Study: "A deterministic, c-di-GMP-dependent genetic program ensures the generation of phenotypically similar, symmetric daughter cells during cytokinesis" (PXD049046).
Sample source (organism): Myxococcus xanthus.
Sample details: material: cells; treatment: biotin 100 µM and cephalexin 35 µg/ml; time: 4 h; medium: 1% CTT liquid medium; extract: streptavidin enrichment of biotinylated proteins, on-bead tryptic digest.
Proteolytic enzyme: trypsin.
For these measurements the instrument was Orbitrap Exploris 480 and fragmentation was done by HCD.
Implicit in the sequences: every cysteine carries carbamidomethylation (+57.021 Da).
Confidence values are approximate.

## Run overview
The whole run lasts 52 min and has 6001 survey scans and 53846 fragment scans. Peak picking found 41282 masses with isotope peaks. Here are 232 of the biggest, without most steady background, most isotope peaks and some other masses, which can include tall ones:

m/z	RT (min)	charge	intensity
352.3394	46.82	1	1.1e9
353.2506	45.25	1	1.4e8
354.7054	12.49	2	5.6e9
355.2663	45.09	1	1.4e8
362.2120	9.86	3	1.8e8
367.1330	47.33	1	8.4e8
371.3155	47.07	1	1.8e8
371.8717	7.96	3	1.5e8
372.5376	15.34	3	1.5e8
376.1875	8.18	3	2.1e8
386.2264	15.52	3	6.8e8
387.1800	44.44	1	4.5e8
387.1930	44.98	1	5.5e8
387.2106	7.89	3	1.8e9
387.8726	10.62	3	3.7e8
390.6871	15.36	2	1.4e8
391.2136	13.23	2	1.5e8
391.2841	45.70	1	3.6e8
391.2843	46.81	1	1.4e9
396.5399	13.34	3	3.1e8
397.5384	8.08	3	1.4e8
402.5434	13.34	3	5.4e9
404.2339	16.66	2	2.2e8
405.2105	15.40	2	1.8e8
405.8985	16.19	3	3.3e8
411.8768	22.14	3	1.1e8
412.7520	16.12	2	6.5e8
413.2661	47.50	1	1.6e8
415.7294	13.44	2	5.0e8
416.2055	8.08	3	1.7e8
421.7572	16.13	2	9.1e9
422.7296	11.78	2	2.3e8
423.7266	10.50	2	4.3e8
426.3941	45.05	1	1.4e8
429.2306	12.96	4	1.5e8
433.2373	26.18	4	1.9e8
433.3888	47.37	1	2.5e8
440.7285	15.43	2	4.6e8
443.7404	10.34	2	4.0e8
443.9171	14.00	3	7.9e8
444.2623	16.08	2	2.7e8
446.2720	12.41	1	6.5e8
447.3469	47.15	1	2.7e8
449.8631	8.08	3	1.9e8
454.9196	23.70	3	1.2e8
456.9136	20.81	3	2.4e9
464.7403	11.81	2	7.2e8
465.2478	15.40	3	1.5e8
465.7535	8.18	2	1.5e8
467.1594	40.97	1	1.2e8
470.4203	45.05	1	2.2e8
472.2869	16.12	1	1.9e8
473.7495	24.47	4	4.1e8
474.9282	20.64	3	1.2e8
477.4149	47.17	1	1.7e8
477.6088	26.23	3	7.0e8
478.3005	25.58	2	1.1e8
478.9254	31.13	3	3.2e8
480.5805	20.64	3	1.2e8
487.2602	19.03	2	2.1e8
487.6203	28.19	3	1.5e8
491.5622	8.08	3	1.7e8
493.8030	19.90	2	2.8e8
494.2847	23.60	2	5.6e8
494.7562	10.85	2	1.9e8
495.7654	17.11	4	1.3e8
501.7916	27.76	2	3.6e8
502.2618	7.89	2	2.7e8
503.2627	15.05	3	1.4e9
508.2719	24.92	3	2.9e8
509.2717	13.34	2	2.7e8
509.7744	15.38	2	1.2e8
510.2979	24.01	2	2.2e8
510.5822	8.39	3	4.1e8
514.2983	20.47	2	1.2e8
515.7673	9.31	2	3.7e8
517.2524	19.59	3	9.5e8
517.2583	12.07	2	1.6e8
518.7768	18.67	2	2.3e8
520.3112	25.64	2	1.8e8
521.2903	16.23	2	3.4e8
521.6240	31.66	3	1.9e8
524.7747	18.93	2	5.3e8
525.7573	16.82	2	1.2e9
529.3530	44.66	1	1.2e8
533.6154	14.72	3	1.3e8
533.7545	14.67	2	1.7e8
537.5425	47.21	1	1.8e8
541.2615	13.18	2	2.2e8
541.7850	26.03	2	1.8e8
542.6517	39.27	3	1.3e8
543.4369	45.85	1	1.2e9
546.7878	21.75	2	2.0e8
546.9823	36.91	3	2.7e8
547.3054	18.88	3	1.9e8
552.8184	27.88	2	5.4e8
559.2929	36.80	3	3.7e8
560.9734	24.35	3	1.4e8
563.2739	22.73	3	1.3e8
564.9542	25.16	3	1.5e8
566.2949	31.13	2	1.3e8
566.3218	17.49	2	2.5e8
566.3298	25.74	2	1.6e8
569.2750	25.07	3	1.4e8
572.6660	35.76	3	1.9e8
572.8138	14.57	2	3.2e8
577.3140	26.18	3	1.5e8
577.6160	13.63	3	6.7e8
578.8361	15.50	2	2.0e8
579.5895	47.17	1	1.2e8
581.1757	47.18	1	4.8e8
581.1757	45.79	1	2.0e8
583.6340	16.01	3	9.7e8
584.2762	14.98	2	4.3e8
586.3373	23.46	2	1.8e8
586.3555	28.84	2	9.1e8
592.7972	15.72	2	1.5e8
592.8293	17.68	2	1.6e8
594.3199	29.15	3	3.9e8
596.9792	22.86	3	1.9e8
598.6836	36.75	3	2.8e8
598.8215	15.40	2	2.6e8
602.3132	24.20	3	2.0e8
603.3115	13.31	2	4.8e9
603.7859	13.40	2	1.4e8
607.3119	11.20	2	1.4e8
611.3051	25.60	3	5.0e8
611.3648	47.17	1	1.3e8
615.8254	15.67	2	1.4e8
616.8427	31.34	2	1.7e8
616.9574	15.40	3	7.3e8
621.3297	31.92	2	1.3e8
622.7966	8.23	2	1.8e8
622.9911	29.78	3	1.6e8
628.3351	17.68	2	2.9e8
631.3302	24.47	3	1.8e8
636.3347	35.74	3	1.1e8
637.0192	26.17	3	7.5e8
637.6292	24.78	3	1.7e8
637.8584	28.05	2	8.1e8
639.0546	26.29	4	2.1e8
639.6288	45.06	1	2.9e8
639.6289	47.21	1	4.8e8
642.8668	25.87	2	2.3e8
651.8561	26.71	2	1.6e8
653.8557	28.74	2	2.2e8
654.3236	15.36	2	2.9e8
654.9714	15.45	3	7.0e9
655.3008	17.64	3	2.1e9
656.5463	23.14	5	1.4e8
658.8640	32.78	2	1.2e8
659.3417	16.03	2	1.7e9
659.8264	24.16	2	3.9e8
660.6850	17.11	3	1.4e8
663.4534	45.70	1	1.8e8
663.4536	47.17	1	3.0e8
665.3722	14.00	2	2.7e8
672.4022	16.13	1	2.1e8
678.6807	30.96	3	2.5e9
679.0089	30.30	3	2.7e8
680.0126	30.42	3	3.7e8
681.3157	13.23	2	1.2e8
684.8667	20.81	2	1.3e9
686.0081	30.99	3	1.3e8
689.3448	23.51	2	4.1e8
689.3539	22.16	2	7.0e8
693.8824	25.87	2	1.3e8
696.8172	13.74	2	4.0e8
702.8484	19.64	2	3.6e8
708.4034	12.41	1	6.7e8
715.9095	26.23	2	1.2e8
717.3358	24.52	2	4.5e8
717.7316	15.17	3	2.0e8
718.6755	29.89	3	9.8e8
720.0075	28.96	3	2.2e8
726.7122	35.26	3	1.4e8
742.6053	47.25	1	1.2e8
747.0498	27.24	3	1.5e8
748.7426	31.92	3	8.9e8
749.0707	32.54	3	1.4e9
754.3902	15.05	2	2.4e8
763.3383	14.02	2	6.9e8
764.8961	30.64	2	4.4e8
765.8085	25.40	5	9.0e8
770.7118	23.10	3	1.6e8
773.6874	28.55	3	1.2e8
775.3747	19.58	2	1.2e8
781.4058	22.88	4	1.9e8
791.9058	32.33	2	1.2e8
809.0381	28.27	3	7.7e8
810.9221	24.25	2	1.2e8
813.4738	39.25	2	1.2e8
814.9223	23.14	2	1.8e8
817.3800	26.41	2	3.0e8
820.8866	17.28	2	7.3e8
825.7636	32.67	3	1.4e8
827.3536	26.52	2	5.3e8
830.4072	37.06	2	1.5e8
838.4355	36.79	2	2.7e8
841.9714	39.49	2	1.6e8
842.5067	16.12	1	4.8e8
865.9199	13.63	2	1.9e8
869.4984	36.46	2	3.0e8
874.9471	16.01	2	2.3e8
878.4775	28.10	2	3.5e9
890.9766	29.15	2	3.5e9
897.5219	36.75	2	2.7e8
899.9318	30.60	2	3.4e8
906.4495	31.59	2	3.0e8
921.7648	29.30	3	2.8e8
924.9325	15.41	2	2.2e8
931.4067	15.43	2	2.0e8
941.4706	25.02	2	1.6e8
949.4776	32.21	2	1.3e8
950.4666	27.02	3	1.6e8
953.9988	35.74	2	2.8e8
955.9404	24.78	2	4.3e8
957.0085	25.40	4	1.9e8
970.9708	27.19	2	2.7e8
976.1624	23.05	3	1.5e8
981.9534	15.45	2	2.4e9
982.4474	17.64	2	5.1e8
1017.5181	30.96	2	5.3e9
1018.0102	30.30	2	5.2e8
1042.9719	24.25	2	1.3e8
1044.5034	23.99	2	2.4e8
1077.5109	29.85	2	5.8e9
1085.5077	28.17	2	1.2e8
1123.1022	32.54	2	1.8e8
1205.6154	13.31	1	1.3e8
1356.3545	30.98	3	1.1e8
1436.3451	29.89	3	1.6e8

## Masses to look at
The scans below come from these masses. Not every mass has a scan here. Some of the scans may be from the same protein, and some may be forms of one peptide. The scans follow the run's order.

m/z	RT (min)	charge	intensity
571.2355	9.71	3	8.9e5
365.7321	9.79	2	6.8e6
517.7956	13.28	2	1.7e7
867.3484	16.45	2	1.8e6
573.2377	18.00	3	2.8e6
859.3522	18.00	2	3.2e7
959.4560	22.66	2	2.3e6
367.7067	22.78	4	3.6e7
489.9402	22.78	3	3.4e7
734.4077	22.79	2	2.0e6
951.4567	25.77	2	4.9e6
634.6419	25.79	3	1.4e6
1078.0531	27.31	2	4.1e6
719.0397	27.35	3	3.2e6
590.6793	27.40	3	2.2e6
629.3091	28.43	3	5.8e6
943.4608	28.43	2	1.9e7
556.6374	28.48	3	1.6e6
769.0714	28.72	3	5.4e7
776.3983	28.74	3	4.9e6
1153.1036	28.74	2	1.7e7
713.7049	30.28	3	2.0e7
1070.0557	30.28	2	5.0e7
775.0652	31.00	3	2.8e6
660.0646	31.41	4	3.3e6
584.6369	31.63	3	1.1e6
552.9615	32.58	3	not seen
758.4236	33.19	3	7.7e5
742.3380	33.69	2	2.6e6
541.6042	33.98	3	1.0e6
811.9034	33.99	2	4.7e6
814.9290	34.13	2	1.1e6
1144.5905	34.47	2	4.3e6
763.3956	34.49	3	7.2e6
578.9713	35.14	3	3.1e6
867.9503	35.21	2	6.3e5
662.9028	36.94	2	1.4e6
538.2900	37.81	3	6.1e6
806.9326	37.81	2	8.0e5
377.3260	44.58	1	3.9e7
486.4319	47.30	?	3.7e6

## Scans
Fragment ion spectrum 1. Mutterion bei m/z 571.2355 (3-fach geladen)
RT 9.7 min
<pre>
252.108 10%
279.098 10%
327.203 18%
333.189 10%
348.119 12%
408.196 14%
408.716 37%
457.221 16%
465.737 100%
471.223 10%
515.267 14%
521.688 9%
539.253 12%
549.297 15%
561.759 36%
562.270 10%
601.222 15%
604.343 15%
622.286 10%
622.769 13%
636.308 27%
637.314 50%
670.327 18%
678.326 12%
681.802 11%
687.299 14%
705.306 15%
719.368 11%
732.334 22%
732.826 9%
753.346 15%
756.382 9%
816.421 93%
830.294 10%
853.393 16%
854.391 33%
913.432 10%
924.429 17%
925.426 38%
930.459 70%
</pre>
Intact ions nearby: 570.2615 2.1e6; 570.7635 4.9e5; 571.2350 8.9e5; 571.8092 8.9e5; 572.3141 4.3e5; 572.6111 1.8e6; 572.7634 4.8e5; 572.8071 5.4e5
Fragment annotation: 601.22 -> y5; 830.29 -> y7 +ND; 521.69 -> y9^2 +PD; 670.33 -> b6
Plausible peptides: {"IFHNTGPDNDSDHNE": "weak, 60%"}

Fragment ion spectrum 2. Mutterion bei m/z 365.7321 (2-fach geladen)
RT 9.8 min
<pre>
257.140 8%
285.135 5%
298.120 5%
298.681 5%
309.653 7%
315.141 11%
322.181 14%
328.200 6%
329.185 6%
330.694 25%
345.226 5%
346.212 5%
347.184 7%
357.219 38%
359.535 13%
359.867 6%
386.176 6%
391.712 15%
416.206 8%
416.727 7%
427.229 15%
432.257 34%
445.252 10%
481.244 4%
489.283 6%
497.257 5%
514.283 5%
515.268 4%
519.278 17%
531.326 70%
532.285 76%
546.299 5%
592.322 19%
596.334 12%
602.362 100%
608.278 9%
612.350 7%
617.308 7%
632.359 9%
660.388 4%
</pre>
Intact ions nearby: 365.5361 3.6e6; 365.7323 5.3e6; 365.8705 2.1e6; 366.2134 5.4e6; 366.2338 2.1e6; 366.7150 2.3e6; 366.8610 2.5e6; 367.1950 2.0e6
Fragment annotation: 345.23 -> y3 +LGR; 432.26 -> y4 +S; 531.33 -> y5 +V; 602.36 -> y6 +A; 328.20 -> y3-NH3; 357.22 -> parent-NH3^2
Plausible peptides: {"KAVSLGR": "moderate, 75%"}

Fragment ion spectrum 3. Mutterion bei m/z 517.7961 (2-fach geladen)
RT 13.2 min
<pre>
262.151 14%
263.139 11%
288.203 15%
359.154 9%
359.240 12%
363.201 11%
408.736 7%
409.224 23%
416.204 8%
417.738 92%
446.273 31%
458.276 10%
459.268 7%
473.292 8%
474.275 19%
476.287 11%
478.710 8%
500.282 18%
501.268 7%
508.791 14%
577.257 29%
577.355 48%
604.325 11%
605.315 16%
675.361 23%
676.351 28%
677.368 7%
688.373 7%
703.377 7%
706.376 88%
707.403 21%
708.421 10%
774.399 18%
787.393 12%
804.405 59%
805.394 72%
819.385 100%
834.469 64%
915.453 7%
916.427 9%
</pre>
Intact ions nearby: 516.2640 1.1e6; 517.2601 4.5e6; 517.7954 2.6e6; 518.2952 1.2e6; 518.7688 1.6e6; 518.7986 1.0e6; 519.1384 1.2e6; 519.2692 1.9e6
Fragment annotation: 262.15 -> y2 +SR; 363.20 -> y3 +T; 476.29 -> y4 +L; 706.38 -> y6 +ET; 834.47 -> y7 +K; 417.74 -> y7^2; 474.28 -> y8^2 +L; 458.28 -> y4-H2O; 688.37 -> y6-H2O; 408.74 -> y7-H2O^2; 409.22 -> y7-NH3^2; 508.79 -> parent-H2O^2
Plausible peptides: {"SLKETLTSR": "very strong, 99%"}
Further peaks fit a co-eluting peptide: TQEAMNAIR (2+), giving 288.20 -> y2; 359.24 -> y3; 604.33 -> y5; 675.36 -> y6; 804.41 -> y7

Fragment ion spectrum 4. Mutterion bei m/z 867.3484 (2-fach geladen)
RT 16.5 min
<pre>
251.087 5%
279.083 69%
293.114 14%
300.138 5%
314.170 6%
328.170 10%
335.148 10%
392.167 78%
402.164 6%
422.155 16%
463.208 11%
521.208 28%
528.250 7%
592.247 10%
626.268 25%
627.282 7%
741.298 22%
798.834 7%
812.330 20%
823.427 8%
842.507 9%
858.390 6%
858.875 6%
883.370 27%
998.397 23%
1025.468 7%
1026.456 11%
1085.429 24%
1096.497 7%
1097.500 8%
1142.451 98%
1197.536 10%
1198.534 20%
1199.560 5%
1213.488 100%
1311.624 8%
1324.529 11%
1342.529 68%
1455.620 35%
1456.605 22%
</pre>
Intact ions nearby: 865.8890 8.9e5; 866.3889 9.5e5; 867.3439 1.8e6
Fragment annotation: 335.15 -> y2 +CR; 463.21 -> y3 +Q; 626.27 -> y4 +Y; 741.30 -> y5 +D; 812.33 -> y6 +A; 883.37 -> y7 +A; 998.40 -> y8 +D; 1085.43 -> y9 +S; 1142.45 -> y10 +G; 1213.49 -> y11 +A; 1342.53 -> y12 +E; 1455.62 -> y13 +L; 279.08 -> b2 +M[+15.9949]M; 392.17 -> b3 +L; 521.21 -> b4 +E; 592.25 -> b5 +A; 1324.53 -> y12-H2O; 328.17 -> b3-CH4SO; 528.25 -> b5-CH4SO; 251.09 -> a2; 314.17 -> LEA internal
Plausible peptides: {"M[+15.9949]MLEAGSDAADYQCR": "moderate, 70%", "MM[+15.9949]LEAGSDAADYQCR": "very weak, 30%"}

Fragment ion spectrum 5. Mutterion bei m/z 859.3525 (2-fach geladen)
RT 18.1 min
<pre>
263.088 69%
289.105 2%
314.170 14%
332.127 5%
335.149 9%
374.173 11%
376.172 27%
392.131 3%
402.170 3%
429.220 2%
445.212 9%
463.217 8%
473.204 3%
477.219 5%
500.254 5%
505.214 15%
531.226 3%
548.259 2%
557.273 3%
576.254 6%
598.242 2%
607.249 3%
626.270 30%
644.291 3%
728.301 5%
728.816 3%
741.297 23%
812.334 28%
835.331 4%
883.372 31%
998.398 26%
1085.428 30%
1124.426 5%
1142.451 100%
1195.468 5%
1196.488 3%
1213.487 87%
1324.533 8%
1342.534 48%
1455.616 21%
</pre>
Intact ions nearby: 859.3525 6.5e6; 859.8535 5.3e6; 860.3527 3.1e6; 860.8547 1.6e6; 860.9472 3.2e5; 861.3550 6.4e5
Fragment annotation: 335.15 -> y2 +CR; 626.27 -> y4 +YQ; 741.30 -> y5 +D; 812.33 -> y6 +A; 883.37 -> y7 +A; 998.40 -> y8 +D; 1085.43 -> y9 +S; 1142.45 -> y10 +G; 1213.49 -> y11 +A; 607.25 -> y11^2; 1342.53 -> y12 +E; 1455.62 -> y13 +L; 263.09 -> b2 +MM; 376.17 -> b3 +L; 505.21 -> b4 +E; 576.25 -> b5 +A; 835.33 -> b8 +GSD; 1195.47 -> y11-H2O; 598.24 -> y11-H2O^2; 477.22 -> a4; 548.26 -> a5; 314.17 -> LEA internal; 374.17 -> MLE internal; 445.21 -> MLEA internal
Plausible peptides: {"MMLEAGSDAADYQCR": "very strong, 99%"}

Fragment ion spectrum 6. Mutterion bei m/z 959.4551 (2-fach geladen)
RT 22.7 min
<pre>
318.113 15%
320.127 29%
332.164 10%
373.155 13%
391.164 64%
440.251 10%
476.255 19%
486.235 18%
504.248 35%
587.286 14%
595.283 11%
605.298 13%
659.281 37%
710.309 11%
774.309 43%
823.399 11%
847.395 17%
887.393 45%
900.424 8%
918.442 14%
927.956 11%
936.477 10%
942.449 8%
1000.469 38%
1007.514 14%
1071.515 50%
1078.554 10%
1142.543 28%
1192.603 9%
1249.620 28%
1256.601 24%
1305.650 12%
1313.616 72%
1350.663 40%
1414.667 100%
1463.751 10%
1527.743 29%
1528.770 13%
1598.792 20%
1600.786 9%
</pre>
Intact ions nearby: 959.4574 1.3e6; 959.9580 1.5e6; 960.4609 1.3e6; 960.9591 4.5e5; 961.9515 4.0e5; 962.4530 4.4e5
Fragment annotation: 659.28 -> y5; 774.31 -> y6 +D; 887.39 -> y7 +L; 1000.47 -> y8 +L; 1071.52 -> y9 +A; 1142.54 -> y10 +A; 1256.60 -> y11 +N; 1313.62 -> y12 +G; 1414.67 -> y13 +T; 1527.74 -> y14 +L; 1598.79 -> y15 +A; 320.13 -> b3 +TAM[+15.9949]; 391.16 -> b4 +A; 504.25 -> b5 +L; 605.30 -> b6 +T; 847.40 -> b9 +GNA; 918.44 -> b10 +A; 595.28 -> y5-CH4SO; 710.31 -> y6-CH4SO; 823.40 -> y7-CH4SO; 936.48 -> y8-CH4SO; 1007.51 -> y9-CH4SO; 1078.55 -> y10-CH4SO; 1192.60 -> y11-CH4SO; 1249.62 -> y12-CH4SO; 1350.66 -> y13-CH4SO; 1463.75 -> y14-CH4SO; 373.16 -> b4-H2O; 440.25 -> b5-CH4SO; 486.24 -> b5-H2O; 587.29 -> b6-H2O; 900.42 -> b10-H2O; 476.26 -> a5; 332.16 -> M[+15.9949]AL internal
Plausible peptides: {"TAM[+15.9949]ALTGNAALLDSSYM[+15.9949]R": "very strong, 99%"}

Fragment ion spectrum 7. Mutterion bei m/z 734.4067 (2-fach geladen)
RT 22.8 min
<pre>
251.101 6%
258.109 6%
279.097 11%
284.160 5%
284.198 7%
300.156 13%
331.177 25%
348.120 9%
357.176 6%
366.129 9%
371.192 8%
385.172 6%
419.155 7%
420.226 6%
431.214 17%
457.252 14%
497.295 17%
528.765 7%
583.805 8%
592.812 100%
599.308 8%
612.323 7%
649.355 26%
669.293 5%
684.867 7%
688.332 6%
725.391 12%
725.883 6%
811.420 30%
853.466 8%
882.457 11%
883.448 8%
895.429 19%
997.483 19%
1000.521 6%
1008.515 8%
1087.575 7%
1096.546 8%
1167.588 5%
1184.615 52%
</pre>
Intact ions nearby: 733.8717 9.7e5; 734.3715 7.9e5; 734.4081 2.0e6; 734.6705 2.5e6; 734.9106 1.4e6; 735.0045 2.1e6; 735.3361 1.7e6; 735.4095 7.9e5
Fragment annotation: 497.30 -> y4; 612.32 -> y5 +D; 853.47 -> y7 +QL; 1000.52 -> y8 +F; 1087.58 -> y9 +S; 1184.62 -> y10 +P; 592.81 -> y10^2; 649.36 -> y11^2 +L; 684.87 -> y12^2 +A; 284.20 -> b3 +VAL; 1167.59 -> y10-NH3; 583.81 -> y10-H2O^2; 725.88 -> parent-NH3^2; 357.18 -> QLD internal; 688.33 -> PSFQLD internal
Plausible peptides: {"VALPSFQLDGHRK": "very strong, 99%"}
Further peaks fit a co-eluting peptide: LDAAVDAPAWPGAGR (2+), giving 300.16 -> b3; 371.19 -> b4; 457.25 -> y5; 811.42 -> y8; 882.46 -> y9; 997.48 -> y10

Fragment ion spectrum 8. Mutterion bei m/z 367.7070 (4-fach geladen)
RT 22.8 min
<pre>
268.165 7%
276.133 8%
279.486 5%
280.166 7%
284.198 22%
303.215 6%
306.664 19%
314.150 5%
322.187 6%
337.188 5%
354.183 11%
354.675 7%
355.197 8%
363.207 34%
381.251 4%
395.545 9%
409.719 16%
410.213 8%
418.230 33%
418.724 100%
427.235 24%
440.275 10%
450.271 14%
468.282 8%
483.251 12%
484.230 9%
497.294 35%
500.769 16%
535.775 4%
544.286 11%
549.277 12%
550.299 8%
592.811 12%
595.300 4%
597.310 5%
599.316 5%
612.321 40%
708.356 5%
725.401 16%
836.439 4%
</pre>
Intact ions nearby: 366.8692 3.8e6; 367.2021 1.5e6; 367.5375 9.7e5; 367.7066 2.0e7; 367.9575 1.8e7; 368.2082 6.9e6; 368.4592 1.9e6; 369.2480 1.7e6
Same neutral mass as scan 7, at another charge and at about the same time. The peaks in common include scan 7's b3, y4, y5 and y10^2.
Fragment annotation: 303.22 -> y2 +RK; 440.28 -> y3 +H; 497.29 -> y4 +G; 612.32 -> y5 +D; 306.66 -> y5^2; 725.40 -> y6 +L; 363.21 -> y6^2; 427.24 -> y7^2 +Q; 500.77 -> y8^2 +F; 544.29 -> y9^2 +S; 592.81 -> y10^2 +P; 395.55 -> y10^3; 284.20 -> b3 +VAL; 381.25 -> b4 +P; 468.28 -> b5 +S; 595.30 -> y5-NH3; 836.44 -> y7-NH3; 418.23 -> y7-H2O^2; 418.72 -> y7-NH3^2; 535.78 -> y9-NH3^2; 450.27 -> b5-H2O; 276.13 -> FQ internal
Plausible peptides: {"VALPSFQLDGHRK": "very strong, 99%"}

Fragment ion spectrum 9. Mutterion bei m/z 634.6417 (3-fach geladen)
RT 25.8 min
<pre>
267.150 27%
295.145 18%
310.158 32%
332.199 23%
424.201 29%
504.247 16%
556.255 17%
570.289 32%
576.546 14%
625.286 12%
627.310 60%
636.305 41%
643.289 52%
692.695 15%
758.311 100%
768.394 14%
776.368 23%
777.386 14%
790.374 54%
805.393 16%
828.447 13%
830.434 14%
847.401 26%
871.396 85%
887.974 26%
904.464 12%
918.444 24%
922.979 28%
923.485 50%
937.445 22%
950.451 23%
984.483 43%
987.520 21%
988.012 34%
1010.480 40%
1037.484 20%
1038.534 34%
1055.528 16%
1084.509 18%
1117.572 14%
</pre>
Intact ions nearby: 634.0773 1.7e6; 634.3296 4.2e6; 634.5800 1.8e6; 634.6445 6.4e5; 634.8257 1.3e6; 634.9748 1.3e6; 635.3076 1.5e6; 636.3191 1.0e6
Relative to scan 6, this peptide measures about 15.99 Da lighter. The peaks in common include scan 6's b5, b9 and b10. Shifted by that mass: scan 6's y5 to 643.29, y6 to 758.31, y7 to 871.40, y8 to 984.48, y9 to 1055.53.
Fragment annotation: 556.26 -> y4; 643.29 -> y5 +S; 758.31 -> y6 +D; 871.40 -> y7 +L; 984.48 -> y8 +L; 1055.53 -> y9 +A; 504.25 -> b5; 776.37 -> b8 +TGN; 847.40 -> b9 +A; 918.44 -> b10 +A; 625.29 -> y5-H2O
Plausible peptides: {"TAM[+15.9949]ALTGNAALLDSSYMR": "strong, 90%"}

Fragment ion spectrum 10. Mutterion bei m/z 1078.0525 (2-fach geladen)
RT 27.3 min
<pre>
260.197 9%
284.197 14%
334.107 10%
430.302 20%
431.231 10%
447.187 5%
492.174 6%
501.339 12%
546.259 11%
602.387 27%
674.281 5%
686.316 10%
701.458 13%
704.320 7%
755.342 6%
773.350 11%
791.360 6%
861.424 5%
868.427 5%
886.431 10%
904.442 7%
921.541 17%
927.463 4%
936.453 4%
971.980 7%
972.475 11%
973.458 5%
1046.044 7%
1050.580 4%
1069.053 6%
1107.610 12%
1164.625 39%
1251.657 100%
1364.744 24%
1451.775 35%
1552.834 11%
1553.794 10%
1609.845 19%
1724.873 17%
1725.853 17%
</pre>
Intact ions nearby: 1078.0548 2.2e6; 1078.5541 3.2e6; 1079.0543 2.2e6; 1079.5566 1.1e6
Fragment annotation: 260.20 -> y2 +LK; 430.30 -> y4 +GL; 501.34 -> y5 +A; 602.39 -> y6 +T; 701.46 -> y7 +V; 921.54 -> y9 +GY; 1050.58 -> y10 +E; 1107.61 -> y11 +G; 1164.63 -> y12 +G; 1251.66 -> y13 +S; 1364.74 -> y14 +I; 1451.78 -> y15 +S; 1552.83 -> y16 +T; 1609.85 -> y17 +G; 1724.87 -> y18 +D; 936.45 -> y19^2 +M[+15.9949]; 971.98 -> y20^2 +A; 284.20 -> b3 +VLA; 431.23 -> b4 +M[+15.9949]; 546.26 -> b5 +D; 791.36 -> b8 +GTS; 904.44 -> b9 +I; 686.32 -> b7-H2O; 773.35 -> b8-H2O; 886.43 -> b9-H2O; 973.46 -> b10-H2O; 1069.05 -> parent-H2O^2; 334.11 -> AM[+15.9949]D internal; 447.19 -> LAM[+15.9949]D internal; 972.48 -> y20^2 13C
Plausible peptides: {"VLAM[+15.9949]DGTSISGGEGYVTAGLLK": "very strong, 99%"}

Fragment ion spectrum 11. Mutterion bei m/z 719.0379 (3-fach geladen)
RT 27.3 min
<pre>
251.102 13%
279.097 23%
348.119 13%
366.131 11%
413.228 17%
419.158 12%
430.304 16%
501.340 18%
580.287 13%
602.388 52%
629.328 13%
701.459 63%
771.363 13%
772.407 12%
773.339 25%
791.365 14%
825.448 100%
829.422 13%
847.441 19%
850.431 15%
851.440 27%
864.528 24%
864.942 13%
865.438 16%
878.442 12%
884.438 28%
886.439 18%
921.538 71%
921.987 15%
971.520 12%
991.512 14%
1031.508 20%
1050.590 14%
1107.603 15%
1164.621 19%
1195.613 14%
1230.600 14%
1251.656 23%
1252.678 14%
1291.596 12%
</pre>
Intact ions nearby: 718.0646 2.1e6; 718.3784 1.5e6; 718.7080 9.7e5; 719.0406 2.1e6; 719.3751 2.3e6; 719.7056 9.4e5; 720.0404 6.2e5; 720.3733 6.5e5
Same neutral mass as scan 10, in a different charge state and at about the same time. Shared peaks include scan 10's y5, y6, y7, y9, y10, y11, y12 and y13.
Fragment annotation: 430.30 -> y4; 501.34 -> y5 +A; 602.39 -> y6 +T; 701.46 -> y7 +V; 864.53 -> y8 +Y; 921.54 -> y9 +G; 1050.59 -> y10 +E; 1107.60 -> y11 +G; 1164.62 -> y12 +G; 1251.66 -> y13 +S; 791.37 -> b8; 1291.60 -> b14; 413.23 -> b4-H2O; 773.34 -> b8-H2O; 886.44 -> b9-H2O
Plausible peptides: {"VLAM[+15.9949]DGTSISGGEGYVTAGLLK": "very strong, 99%"}

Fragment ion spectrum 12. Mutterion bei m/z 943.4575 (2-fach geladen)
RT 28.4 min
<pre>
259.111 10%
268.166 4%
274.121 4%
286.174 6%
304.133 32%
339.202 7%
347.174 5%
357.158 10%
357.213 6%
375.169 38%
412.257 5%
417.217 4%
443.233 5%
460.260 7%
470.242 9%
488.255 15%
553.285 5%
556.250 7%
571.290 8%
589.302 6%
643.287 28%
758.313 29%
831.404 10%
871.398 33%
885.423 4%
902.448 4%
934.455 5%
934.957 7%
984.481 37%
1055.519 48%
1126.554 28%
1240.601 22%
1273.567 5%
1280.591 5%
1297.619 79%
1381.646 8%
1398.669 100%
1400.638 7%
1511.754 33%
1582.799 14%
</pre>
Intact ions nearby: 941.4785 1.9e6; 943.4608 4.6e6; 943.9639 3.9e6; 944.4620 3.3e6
Relative to scan 9, the neutral mass is about 16.00 Da lighter. Recurring here: scan 9's y4, y5, y6, y7, y8 and y9. Moved by the same mass: that scan's b5 to 488.26, b9 to 831.40, b10 to 902.45.
Fragment annotation: 556.25 -> y4; 643.29 -> y5 +S; 758.31 -> y6 +D; 871.40 -> y7 +L; 984.48 -> y8 +L; 1055.52 -> y9 +A; 1126.55 -> y10 +A; 1240.60 -> y11 +N; 1297.62 -> y12 +G; 1398.67 -> y13 +T; 1511.75 -> y14 +L; 1582.80 -> y15 +A; 304.13 -> b3 +TAM; 375.17 -> b4 +A; 488.26 -> b5 +L; 589.30 -> b6 +T; 831.40 -> b9 +GNA; 902.45 -> b10 +A; 1280.59 -> y12-NH3; 1381.65 -> y13-NH3; 357.16 -> b4-H2O; 470.24 -> b5-H2O; 571.29 -> b6-H2O; 347.17 -> a4; 460.26 -> a5; 934.46 -> parent-H2O^2; 268.17 -> ALT-H2O internal; 274.12 -> AMA internal; 286.17 -> ALT internal; 417.22 -> MALT internal; 934.96 -> parent-H2O^2 13C
Plausible peptides: {"TAMALTGNAALLDSSYMR": "very strong, 99%"}

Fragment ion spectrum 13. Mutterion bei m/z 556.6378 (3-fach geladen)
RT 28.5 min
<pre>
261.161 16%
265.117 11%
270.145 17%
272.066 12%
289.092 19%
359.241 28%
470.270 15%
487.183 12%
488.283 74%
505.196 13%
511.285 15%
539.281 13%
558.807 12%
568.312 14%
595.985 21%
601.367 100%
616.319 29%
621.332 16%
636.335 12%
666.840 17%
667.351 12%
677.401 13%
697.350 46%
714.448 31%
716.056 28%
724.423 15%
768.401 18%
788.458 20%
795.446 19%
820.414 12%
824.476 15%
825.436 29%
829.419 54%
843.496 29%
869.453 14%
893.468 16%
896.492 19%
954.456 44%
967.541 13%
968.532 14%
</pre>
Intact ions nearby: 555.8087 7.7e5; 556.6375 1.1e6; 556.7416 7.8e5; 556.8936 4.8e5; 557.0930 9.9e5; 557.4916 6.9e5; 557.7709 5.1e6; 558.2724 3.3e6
Fragment annotation: 359.24 -> y3 +ALR; 488.28 -> y4 +E; 601.37 -> y5 +L; 714.45 -> y6 +L; 843.50 -> y7 +E; 511.29 -> b5; 568.31 -> b6 +G; 697.35 -> b7 +E; 954.46 -> b9 +QE; 470.27 -> y4-H2O
Plausible peptides: {"KPADVGEQELLEALR": "very strong, 99%"}

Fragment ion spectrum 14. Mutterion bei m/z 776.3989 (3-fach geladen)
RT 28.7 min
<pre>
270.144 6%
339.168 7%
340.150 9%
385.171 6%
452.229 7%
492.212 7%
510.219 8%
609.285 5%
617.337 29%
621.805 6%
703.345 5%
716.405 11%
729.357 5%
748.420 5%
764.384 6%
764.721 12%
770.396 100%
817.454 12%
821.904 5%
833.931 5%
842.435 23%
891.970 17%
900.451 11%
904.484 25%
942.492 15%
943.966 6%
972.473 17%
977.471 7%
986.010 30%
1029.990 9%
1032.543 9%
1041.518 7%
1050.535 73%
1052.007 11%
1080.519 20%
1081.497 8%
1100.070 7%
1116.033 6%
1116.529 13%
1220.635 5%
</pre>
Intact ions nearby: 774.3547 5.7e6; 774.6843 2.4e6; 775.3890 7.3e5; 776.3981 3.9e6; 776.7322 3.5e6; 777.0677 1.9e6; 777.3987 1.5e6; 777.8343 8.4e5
Fragment annotation: no ion series assigned
Plausible peptides: no confident match

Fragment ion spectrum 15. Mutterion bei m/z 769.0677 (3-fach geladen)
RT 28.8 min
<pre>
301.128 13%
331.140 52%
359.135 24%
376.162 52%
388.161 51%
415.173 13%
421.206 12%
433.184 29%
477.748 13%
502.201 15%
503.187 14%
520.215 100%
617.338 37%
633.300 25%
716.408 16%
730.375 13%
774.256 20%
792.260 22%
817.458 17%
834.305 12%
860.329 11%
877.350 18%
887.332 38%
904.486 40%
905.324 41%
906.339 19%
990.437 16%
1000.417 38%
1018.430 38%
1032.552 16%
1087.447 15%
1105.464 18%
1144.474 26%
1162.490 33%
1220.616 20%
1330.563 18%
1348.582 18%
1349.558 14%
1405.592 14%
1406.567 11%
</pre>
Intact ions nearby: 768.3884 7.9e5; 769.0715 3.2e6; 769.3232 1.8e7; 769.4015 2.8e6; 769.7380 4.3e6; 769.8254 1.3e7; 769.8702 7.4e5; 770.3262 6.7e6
Fragment annotation: 617.34 -> y5; 716.41 -> y6 +V; 817.46 -> y7 +T; 904.49 -> y8 +S; 1032.55 -> y9 +Q; 1220.62 -> y11 +ST
Plausible peptides: {"QVESTVQSLLSTQSTVSQLNR": "strong, 90%"}

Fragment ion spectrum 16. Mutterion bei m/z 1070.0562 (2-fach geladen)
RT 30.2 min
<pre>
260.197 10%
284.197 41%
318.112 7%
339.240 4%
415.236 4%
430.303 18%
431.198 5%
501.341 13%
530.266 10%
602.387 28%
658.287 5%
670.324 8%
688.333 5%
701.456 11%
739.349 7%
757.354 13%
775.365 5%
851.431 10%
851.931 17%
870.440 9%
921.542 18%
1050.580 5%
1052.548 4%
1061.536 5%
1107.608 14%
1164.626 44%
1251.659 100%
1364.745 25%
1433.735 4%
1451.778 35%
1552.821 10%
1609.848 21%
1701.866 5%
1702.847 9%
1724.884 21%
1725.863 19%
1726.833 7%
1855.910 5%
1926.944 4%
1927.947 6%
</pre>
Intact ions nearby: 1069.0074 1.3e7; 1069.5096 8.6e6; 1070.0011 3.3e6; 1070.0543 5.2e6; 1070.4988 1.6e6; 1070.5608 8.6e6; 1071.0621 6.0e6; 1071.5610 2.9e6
Compared with scan 10, this peptide measures about 15.99 Da lighter. Recurring here: that scan's y11, y12, y13, y14, y15, y16, y17 and y18. Shifted by that mass: that scan's b4 to 415.24, b5 to 530.27, b8 to 775.37.
Fragment annotation: 260.20 -> y2 +LK; 430.30 -> y4 +GL; 501.34 -> y5 +A; 602.39 -> y6 +T; 701.46 -> y7 +V; 921.54 -> y9 +GY; 1050.58 -> y10 +E; 1107.61 -> y11 +G; 1164.63 -> y12 +G; 1251.66 -> y13 +S; 1364.75 -> y14 +I; 1451.78 -> y15 +S; 1552.82 -> y16 +T; 1609.85 -> y17 +G; 1724.88 -> y18 +D; 1855.91 -> y19 +M; 1926.94 -> y20 +A; 284.20 -> b3 +VLA; 415.24 -> b4 +M; 530.27 -> b5 +D; 688.33 -> b7 +GT; 775.37 -> b8 +S; 670.32 -> b7-H2O; 757.35 -> b8-H2O; 870.44 -> b9-H2O; 1061.54 -> parent-NH3^2; 318.11 -> AMD internal; 431.20 -> LAMD internal; 1927.95 -> y20 13C
Plausible peptides: {"VLAMDGTSISGGEGYVTAGLLK": "very strong, 99%"}

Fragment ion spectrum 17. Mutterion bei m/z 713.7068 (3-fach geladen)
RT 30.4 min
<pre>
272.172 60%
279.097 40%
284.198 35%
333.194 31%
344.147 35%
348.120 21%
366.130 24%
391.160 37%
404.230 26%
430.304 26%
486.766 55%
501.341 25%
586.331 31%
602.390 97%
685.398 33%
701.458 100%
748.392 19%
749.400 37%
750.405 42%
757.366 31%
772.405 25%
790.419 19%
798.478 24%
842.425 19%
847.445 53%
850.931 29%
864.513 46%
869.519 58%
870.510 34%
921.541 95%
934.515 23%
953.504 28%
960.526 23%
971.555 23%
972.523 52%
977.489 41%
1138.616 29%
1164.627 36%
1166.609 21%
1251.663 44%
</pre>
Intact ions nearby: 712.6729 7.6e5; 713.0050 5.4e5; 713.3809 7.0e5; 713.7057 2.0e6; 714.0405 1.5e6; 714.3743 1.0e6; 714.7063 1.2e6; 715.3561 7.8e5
The same neutral mass as scan 16, at another charge and at about the same time. The peaks in common include scan 16's b3, y4, y5, y6, y7, y9, y12 and y13.
Fragment annotation: 430.30 -> y4; 501.34 -> y5 +A; 602.39 -> y6 +T; 701.46 -> y7 +V; 921.54 -> y9 +GY; 1164.63 -> y12 +GGE; 1251.66 -> y13 +S; 284.20 -> b3 +VLA
Plausible peptides: {"VLAMDGTSISGGEGYVTAGLLK": "strong, 90%"}
Further peaks fit a co-eluting peptide: VEDLVALVAATPAR (2+), giving 344.15 -> b3; 586.33 -> y6; 685.40 -> y7; 869.52 -> y9

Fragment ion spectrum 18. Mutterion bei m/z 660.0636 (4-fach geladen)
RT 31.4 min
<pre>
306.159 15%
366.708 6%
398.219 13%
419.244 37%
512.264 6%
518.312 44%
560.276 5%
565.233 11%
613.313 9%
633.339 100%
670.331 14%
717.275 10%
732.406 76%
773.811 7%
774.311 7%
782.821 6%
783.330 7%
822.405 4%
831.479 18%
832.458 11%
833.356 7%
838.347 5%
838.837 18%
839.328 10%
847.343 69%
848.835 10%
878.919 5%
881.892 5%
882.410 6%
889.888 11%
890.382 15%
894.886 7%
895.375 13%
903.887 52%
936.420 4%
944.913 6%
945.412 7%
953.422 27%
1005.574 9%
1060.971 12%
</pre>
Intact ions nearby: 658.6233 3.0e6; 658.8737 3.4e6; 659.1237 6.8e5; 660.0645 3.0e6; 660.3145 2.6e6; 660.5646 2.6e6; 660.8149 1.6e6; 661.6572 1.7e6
Fragment annotation: 306.16 -> y2 +MR; 419.24 -> y3 +L; 518.31 -> y4 +V; 633.34 -> y5 +D; 732.41 -> y6 +V; 366.71 -> y6^2; 831.48 -> y7 +V; 398.22 -> b3 +IFH; 512.26 -> b4 +N; 613.31 -> b5 +T; 670.33 -> b6 +G; 882.41 -> b8 +PD; 782.82 -> b14^2; 847.34 -> b15^2 +E; 565.23 -> b15^3; 903.89 -> b16^2 +L; 953.42 -> b17^2 +V; 774.31 -> b14-NH3^2; 838.35 -> b15-H2O^2; 838.84 -> b15-NH3^2; 894.89 -> b16-H2O^2; 895.38 -> b16-NH3^2; 944.91 -> b17-NH3^2; 945.41 -> b17-NH3^2 13C
Plausible peptides: {"IFHNTGPDNDSDHNELVVDVLMR": "very strong, 99%"}

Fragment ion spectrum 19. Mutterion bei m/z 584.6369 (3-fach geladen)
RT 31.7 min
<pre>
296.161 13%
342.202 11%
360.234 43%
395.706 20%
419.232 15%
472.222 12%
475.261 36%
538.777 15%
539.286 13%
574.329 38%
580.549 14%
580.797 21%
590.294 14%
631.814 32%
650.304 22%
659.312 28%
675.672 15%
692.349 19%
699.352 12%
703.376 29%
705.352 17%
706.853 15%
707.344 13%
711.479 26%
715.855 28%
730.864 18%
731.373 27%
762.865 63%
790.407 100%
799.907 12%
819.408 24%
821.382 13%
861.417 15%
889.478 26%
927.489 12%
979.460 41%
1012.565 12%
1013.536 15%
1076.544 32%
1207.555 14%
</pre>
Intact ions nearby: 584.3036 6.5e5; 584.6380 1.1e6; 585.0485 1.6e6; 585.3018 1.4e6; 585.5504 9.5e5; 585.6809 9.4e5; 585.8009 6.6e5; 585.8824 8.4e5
Fragment annotation: 692.35 -> y5; 1076.54 -> y9; 538.78 -> y9^2; 631.81 -> y10^2 +W; 705.35 -> y11^2 +F; 762.87 -> y12^2 +D; 819.41 -> y13^2 +L; 342.20 -> b3 +ILD; 861.42 -> b7; 730.86 -> y12-CH4SO^2; 472.22 -> WGEV internal; 731.37 -> y12-CH4SO^2 13C
Plausible peptides: {"ILDFWGEVVQM[+15.9949]NRK at M+1": "very strong, 99%"}

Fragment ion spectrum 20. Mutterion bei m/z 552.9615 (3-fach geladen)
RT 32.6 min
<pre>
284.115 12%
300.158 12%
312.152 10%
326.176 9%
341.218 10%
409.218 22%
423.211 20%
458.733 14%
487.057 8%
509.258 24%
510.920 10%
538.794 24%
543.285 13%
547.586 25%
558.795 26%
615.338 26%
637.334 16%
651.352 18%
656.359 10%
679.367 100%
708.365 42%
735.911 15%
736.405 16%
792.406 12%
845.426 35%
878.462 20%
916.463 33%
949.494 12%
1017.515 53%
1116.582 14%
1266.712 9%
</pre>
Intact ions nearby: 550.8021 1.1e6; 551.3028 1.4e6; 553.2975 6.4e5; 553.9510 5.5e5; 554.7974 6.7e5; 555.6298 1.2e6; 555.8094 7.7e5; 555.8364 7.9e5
Fragment annotation: 409.22 -> y3 +SFR; 637.33 -> y5 +LD; 708.37 -> y6 +A; 845.43 -> y7 +H; 423.21 -> y7^2; 916.46 -> y8 +A; 458.73 -> y8^2; 1017.52 -> y9 +T; 509.26 -> y9^2; 1116.58 -> y10 +V; 558.80 -> y10^2; 615.34 -> y11^2 +L; 679.37 -> y13^2 +GA; 735.91 -> y14^2 +I; 300.16 -> b3 +DAI; 949.49 -> b10; 341.22 -> GALV internal
Plausible peptides: {"DAIGALVTAHALDSFR": "very strong, 99%"}

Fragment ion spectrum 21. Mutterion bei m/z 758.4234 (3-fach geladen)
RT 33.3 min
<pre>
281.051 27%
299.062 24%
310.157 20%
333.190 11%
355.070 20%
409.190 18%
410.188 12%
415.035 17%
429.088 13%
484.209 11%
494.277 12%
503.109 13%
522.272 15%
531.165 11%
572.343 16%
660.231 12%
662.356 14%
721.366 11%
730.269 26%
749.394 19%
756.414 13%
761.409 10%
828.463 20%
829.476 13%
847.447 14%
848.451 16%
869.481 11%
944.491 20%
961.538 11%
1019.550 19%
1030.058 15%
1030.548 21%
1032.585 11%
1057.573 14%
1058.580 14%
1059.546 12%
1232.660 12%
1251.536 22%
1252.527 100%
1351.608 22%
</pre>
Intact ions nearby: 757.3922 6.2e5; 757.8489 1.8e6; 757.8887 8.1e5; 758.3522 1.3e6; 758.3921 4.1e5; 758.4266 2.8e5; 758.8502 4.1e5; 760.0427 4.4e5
Fragment annotation: no ion series assigned
Plausible peptides: no peptide assigned

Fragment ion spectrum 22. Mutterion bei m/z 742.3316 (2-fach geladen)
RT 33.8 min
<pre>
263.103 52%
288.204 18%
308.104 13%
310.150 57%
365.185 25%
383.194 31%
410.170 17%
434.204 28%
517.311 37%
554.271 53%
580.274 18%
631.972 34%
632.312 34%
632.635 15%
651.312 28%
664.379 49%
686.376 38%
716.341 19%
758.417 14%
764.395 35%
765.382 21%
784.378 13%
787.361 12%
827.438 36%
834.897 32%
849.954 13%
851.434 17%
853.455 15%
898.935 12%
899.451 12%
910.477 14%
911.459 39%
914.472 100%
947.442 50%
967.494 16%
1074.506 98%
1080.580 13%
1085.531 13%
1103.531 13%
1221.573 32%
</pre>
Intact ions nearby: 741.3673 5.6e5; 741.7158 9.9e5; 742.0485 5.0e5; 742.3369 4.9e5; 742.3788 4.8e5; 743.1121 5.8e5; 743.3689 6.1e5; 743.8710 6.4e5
Fragment annotation: 288.20 -> y2 +LR; 517.31 -> y5 +GAT; 664.38 -> y6 +F; 827.44 -> y7 +Y; 914.47 -> y8 +S; 1074.51 -> y9 +C; 1221.57 -> y10 +F; 263.10 -> b2 +DF; 410.17 -> b3 +F
Plausible peptides: {"DFFCSYFGATLR": "strong, 90%"}

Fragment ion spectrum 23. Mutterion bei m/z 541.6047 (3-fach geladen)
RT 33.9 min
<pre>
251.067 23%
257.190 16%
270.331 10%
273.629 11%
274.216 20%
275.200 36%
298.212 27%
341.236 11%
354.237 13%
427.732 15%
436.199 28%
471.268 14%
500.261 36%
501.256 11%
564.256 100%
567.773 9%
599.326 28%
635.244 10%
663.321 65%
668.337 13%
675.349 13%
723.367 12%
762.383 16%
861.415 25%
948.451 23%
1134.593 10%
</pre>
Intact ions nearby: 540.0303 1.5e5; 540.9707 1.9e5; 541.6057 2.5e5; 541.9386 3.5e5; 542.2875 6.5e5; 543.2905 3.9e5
Fragment annotation: 436.20 -> y3 +M[+15.9949]NR; 564.26 -> y4 +Q; 663.32 -> y5 +V; 762.38 -> y6 +V; 948.45 -> y8 +GE; 567.77 -> y9^2 +W; 675.35 -> b5; 861.42 -> b7 +GE; 500.26 -> y4-CH4SO; 599.33 -> y5-CH4SO; 471.27 -> b4-H2O
Plausible peptides: {"ILDFWGEVVQM[+15.9949]NR": "very strong, 99%"}

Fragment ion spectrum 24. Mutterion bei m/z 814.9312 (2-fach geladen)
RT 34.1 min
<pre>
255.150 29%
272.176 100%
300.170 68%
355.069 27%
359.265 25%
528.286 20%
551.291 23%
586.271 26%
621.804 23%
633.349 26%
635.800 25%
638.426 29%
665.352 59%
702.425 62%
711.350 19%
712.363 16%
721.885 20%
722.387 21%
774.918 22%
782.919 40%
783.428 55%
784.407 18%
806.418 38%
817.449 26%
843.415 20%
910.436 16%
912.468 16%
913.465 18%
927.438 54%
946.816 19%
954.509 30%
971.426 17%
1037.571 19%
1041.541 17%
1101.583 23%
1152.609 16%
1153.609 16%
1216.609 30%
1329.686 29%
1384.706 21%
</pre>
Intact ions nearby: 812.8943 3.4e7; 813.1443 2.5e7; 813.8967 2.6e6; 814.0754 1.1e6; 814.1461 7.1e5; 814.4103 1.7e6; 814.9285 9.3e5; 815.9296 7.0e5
Fragment annotation: 359.27 -> y3 +LVK; 702.43 -> y6 +PM[+15.9949]V; 817.45 -> y7 +D; 954.51 -> y8 +H; 1101.58 -> y9 +F; 551.29 -> y9^2; 1216.61 -> y10 +D; 1329.69 -> y11 +L; 665.35 -> y11^2; 721.89 -> y12^2 +L; 300.17 -> b2 +WL; 528.29 -> b4 +LD; 927.44 -> b7 +FHD; 586.27 -> b9^2 +PM[+15.9949]; 635.80 -> b10^2 +V; 638.43 -> y6-CH4SO; 1152.61 -> y10-CH4SO; 633.35 -> y11-CH4SO^2; 272.18 -> a2; 806.42 -> parent-NH3^2; 722.39 -> y12^2 13C; 1153.61 -> y10-CH4SO 13C
Plausible peptides: {"WLLDFHDPM[+15.9949]VLVK": "very strong, 99%"}

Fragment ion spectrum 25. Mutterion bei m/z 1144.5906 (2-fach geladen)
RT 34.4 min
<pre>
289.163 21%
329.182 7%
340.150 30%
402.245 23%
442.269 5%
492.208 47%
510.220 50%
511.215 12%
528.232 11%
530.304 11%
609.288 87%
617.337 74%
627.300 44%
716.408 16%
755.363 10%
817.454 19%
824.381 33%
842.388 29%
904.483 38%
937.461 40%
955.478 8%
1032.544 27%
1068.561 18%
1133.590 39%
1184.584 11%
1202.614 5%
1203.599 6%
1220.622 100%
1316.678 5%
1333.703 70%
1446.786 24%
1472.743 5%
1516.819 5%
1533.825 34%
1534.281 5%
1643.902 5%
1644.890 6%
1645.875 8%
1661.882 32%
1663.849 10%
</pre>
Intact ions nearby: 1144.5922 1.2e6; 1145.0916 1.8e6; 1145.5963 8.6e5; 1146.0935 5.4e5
Against scan 15, this peptide measures about 17.01 Da lighter. Recurring here: that scan's y5, y6, y7, y8, y9 and y11.
Fragment annotation: 289.16 -> y2 +NR; 402.25 -> y3 +L; 530.30 -> y4 +Q; 617.34 -> y5 +S; 716.41 -> y6 +V; 817.45 -> y7 +T; 904.48 -> y8 +S; 1032.54 -> y9 +Q; 1133.59 -> y10 +T; 1220.62 -> y11 +S; 1333.70 -> y12 +L; 1446.79 -> y13 +L; 1533.83 -> y14 +S; 1661.88 -> y15 +Q; 340.15 -> b3 +[-17.0265]-QVE; 528.23 -> b5 +ST; 627.30 -> b6 +V; 755.36 -> b7 +Q; 842.39 -> b8 +S; 955.48 -> b9 +L; 1068.56 -> b10 +L; 1202.61 -> y11-H2O; 1203.60 -> y11-NH3; 1316.68 -> y12-NH3; 510.22 -> b5-H2O; 609.29 -> b6-H2O; 824.38 -> b8-H2O; 937.46 -> b9-H2O; 329.18 -> TVQ internal; 442.27 -> QSLL internal
Plausible peptides: {"[-17.0265]-QVESTVQSLLSTQSTVSQLNR": "very strong, 99%"}

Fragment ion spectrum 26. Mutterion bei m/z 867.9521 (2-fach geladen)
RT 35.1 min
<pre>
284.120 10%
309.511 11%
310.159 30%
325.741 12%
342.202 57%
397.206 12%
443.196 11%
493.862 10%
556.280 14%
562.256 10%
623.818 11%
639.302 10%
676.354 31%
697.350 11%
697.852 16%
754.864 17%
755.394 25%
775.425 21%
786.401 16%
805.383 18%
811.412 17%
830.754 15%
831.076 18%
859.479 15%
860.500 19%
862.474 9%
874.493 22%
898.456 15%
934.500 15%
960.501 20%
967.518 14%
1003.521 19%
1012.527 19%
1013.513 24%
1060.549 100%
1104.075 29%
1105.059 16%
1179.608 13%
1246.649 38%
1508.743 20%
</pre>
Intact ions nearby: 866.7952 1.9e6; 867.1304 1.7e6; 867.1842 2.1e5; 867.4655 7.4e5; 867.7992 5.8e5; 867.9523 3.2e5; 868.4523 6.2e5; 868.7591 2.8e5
Against scan 23, the neutral mass is about 112.10 Da heavier. Moved by the same mass, divided by the ion's charge: that scan's y4 to 676.35 (y5 here), y5 to 775.43 (y6 here), y6 to 874.49 (y7 here), y8 to 1060.55 (y9 here), y9^2 to 623.82 (y10^2 here).
Fragment annotation: 676.35 -> y5; 775.43 -> y6 +V; 874.49 -> y7 +V; 1003.52 -> y8 +E; 1060.55 -> y9 +G; 1246.65 -> y10 +W; 623.82 -> y10^2; 697.35 -> y11^2 +F; 1508.74 -> y12 +D; 754.86 -> y12^2; 811.41 -> y13^2 +L; 342.20 -> b3 +ILD; 960.50 -> b8; 786.40 -> b13-NH3^2; 697.85 -> y11^2 13C
Plausible peptides: {"ILDFWGEVVQMNRK": "very strong, 99%"}

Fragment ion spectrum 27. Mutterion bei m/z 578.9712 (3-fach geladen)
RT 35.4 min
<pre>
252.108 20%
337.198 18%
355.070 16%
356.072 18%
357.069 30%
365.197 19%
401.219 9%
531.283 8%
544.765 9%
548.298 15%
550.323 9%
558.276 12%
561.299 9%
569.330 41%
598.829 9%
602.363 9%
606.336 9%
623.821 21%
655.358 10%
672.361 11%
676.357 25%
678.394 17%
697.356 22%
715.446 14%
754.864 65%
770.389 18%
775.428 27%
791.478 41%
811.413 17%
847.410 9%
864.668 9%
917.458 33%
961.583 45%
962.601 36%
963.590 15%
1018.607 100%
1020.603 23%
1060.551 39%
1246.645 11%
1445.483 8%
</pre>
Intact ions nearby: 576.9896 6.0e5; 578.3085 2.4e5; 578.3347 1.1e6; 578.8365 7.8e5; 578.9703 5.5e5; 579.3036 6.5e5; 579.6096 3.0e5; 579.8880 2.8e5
The same neutral mass as scan 26, at another charge and at about the same time. Recurring here: scan 26's y5, y6, y9, y10, y10^2, y11^2, y12^2 and y13^2.
Fragment annotation: 548.30 -> y4; 676.36 -> y5 +Q; 775.43 -> y6 +V; 1060.55 -> y9 +GEV; 1246.65 -> y10 +W; 623.82 -> y10^2; 697.36 -> y11^2 +F; 754.86 -> y12^2 +D; 811.41 -> y13^2 +L
Plausible peptides: {"ILDFWGEVVQMNRK": "very strong, 99%"}
Further peaks fit a co-eluting peptide: HGGILQYVLR (2+), giving 252.11 -> b3; 606.34 -> b6; 678.39 -> y5; 791.48 -> y6; 961.58 -> y8; 1018.61 -> y9

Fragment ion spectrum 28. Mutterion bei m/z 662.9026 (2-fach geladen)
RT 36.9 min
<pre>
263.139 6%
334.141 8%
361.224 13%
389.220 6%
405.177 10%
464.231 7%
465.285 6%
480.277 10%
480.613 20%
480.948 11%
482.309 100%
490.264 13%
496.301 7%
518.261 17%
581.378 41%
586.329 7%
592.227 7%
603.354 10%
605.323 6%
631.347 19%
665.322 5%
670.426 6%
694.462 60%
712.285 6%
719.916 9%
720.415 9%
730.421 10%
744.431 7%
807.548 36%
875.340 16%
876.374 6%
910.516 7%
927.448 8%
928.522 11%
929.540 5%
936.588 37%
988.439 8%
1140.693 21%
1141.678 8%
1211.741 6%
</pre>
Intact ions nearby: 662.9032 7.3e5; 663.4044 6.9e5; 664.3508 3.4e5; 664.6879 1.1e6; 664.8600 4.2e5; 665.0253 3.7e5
Fragment annotation: 482.31 -> y4; 581.38 -> y5 +V; 694.46 -> y6 +L; 807.55 -> y7 +I; 936.59 -> y8 +E; 389.22 -> b4; 518.26 -> b5 +E; 631.35 -> b6 +I; 744.43 -> b7 +L; 465.29 -> y4-NH3; 361.22 -> a4; 490.26 -> a5; 603.35 -> a6; 334.14 -> GFE internal; 405.18 -> AGFE internal
Plausible peptides: {"LAGFEILVPPLR": "very strong, 99%"}

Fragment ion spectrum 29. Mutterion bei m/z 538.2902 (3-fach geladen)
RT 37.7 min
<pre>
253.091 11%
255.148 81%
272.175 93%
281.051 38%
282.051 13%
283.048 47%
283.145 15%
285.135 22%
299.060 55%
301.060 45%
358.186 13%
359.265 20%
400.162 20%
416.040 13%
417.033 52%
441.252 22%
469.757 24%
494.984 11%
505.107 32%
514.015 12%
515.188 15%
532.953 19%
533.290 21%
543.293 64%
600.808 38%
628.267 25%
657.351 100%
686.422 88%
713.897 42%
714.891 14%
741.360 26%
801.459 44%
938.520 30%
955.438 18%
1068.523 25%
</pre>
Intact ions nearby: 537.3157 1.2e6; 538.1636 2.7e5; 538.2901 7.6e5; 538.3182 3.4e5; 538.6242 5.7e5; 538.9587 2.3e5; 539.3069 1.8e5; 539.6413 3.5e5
Against scan 24, the neutral mass is about 16.00 Da lighter. The peaks in common include that scan's y3. Shifted by that mass, divided by the ion's charge: that scan's y6 to 686.42, y7 to 801.46, y8 to 938.52, y9^2 to 543.29, y11^2 to 657.35.
Fragment annotation: 359.27 -> y3 +LVK; 686.42 -> y6 +PMV; 801.46 -> y7 +D; 938.52 -> y8 +H; 469.76 -> y8^2; 543.29 -> y9^2 +F; 600.81 -> y10^2 +D; 657.35 -> y11^2 +L; 713.90 -> y12^2 +L; 272.18 -> a2; 253.09 -> HD internal; 285.14 -> FH internal; 400.16 -> DFH internal; 441.25 -> PMVL internal; 515.19 -> DFHD internal
Plausible peptides: {"WLLDFHDPMVLVK": "very strong, 99%"}

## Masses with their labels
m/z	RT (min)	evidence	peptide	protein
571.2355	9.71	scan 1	IFHNTGPDNDSDHNE (uncertain)	Patatin (A0A7Y4MR87), if the peptide is right
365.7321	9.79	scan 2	KAVSLGR (uncertain)	Patatin (A0A7Y4MR87), if the peptide is right
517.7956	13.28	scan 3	SLKETLTSR	Patatin (A0A7Y4MR87)
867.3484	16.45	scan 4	M[+15.9949]MLEAGSDAADYQCR (site uncertain)	Patatin (A0A7Y4MR87)
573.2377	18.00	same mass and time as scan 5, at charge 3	MMLEAGSDAADYQCR	Patatin (A0A7Y4MR87)
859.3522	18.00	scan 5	MMLEAGSDAADYQCR	Patatin (A0A7Y4MR87)
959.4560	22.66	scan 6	TAM[+15.9949]ALTGNAALLDSSYM[+15.9949]R	Patatin (A0A7Y4MR87)
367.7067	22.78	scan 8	VALPSFQLDGHRK	Patatin (A0A7Y4MR87)
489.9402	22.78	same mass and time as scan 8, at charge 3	VALPSFQLDGHRK	Patatin (A0A7Y4MR87)
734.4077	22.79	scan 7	VALPSFQLDGHRK	Patatin (A0A7Y4MR87)
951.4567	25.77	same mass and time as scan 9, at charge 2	TAM[+15.9949]ALTGNAALLDSSYMR	Patatin (A0A7Y4MR87)
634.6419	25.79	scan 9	TAM[+15.9949]ALTGNAALLDSSYMR	Patatin (A0A7Y4MR87)
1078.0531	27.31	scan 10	VLAM[+15.9949]DGTSISGGEGYVTAGLLK	Patatin (A0A7Y4MR87)
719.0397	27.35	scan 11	VLAM[+15.9949]DGTSISGGEGYVTAGLLK	Patatin (A0A7Y4MR87)
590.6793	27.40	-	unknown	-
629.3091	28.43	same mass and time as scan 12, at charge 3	TAMALTGNAALLDSSYMR	Patatin (A0A7Y4MR87)
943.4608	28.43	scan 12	TAMALTGNAALLDSSYMR	Patatin (A0A7Y4MR87)
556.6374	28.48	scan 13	KPADVGEQELLEALR	Mutant NtrC-like activator (Q6VMS9)
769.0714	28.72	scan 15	QVESTVQSLLSTQSTVSQLNR	Patatin (A0A7Y4MR87)
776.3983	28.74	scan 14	unknown	-
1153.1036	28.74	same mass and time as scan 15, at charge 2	QVESTVQSLLSTQSTVSQLNR	Patatin (A0A7Y4MR87)
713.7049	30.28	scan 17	VLAMDGTSISGGEGYVTAGLLK	Patatin (A0A7Y4MR87)
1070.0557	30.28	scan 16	VLAMDGTSISGGEGYVTAGLLK	Patatin (A0A7Y4MR87)
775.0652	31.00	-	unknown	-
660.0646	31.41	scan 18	IFHNTGPDNDSDHNELVVDVLMR	Patatin (A0A7Y4MR87)
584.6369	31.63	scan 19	ILDFWGEVVQM[+15.9949]NRK at M+1	Patatin (A0A7Y4MR87)
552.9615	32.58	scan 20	DAIGALVTAHALDSFR	cysI
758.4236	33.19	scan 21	unknown	-
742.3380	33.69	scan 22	DFFCSYFGATLR	Patatin (A0A7Y4MR87)
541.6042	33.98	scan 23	ILDFWGEVVQM[+15.9949]NR	Patatin (A0A7Y4MR87)
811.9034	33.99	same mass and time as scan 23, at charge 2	ILDFWGEVVQM[+15.9949]NR	Patatin (A0A7Y4MR87)
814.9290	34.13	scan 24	WLLDFHDPM[+15.9949]VLVK	Patatin (A0A7Y4MR87)
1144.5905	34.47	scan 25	[-17.0265]-QVESTVQSLLSTQSTVSQLNR	Patatin (A0A7Y4MR87)
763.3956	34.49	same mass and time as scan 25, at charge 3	[-17.0265]-QVESTVQSLLSTQSTVSQLNR	Patatin (A0A7Y4MR87)
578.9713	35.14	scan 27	ILDFWGEVVQMNRK	Patatin (A0A7Y4MR87)
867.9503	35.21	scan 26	ILDFWGEVVQMNRK	Patatin (A0A7Y4MR87)
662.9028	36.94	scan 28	LAGFEILVPPLR	Mutant NtrC-like activator (Q6VMS9)
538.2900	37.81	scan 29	WLLDFHDPMVLVK	Patatin (A0A7Y4MR87)
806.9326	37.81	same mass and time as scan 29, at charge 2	WLLDFHDPMVLVK	Patatin (A0A7Y4MR87)
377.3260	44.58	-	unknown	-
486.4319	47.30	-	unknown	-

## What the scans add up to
- Scans 3, 4, 5, 6, 7, 8, 9, 10, 11, 12, 15, 16, 17, 18, 19, 22, 23, 24, 25, 26, 27 and 29: 11 peptides of Patatin (HNV28_07855, A0A7Y4MR87). These scans cover residues 5-35, 74-87, 94-123, 131-143, 152-174, 269-296 and 321-341 of its 359 residues. Scans 1 and 2 may belong here too.
- Scans 13 and 28: 2 peptides of Mutant NtrC-like activator (Q6VMS9). These scans cover residues 343-354 and 469-483 of its 561 residues.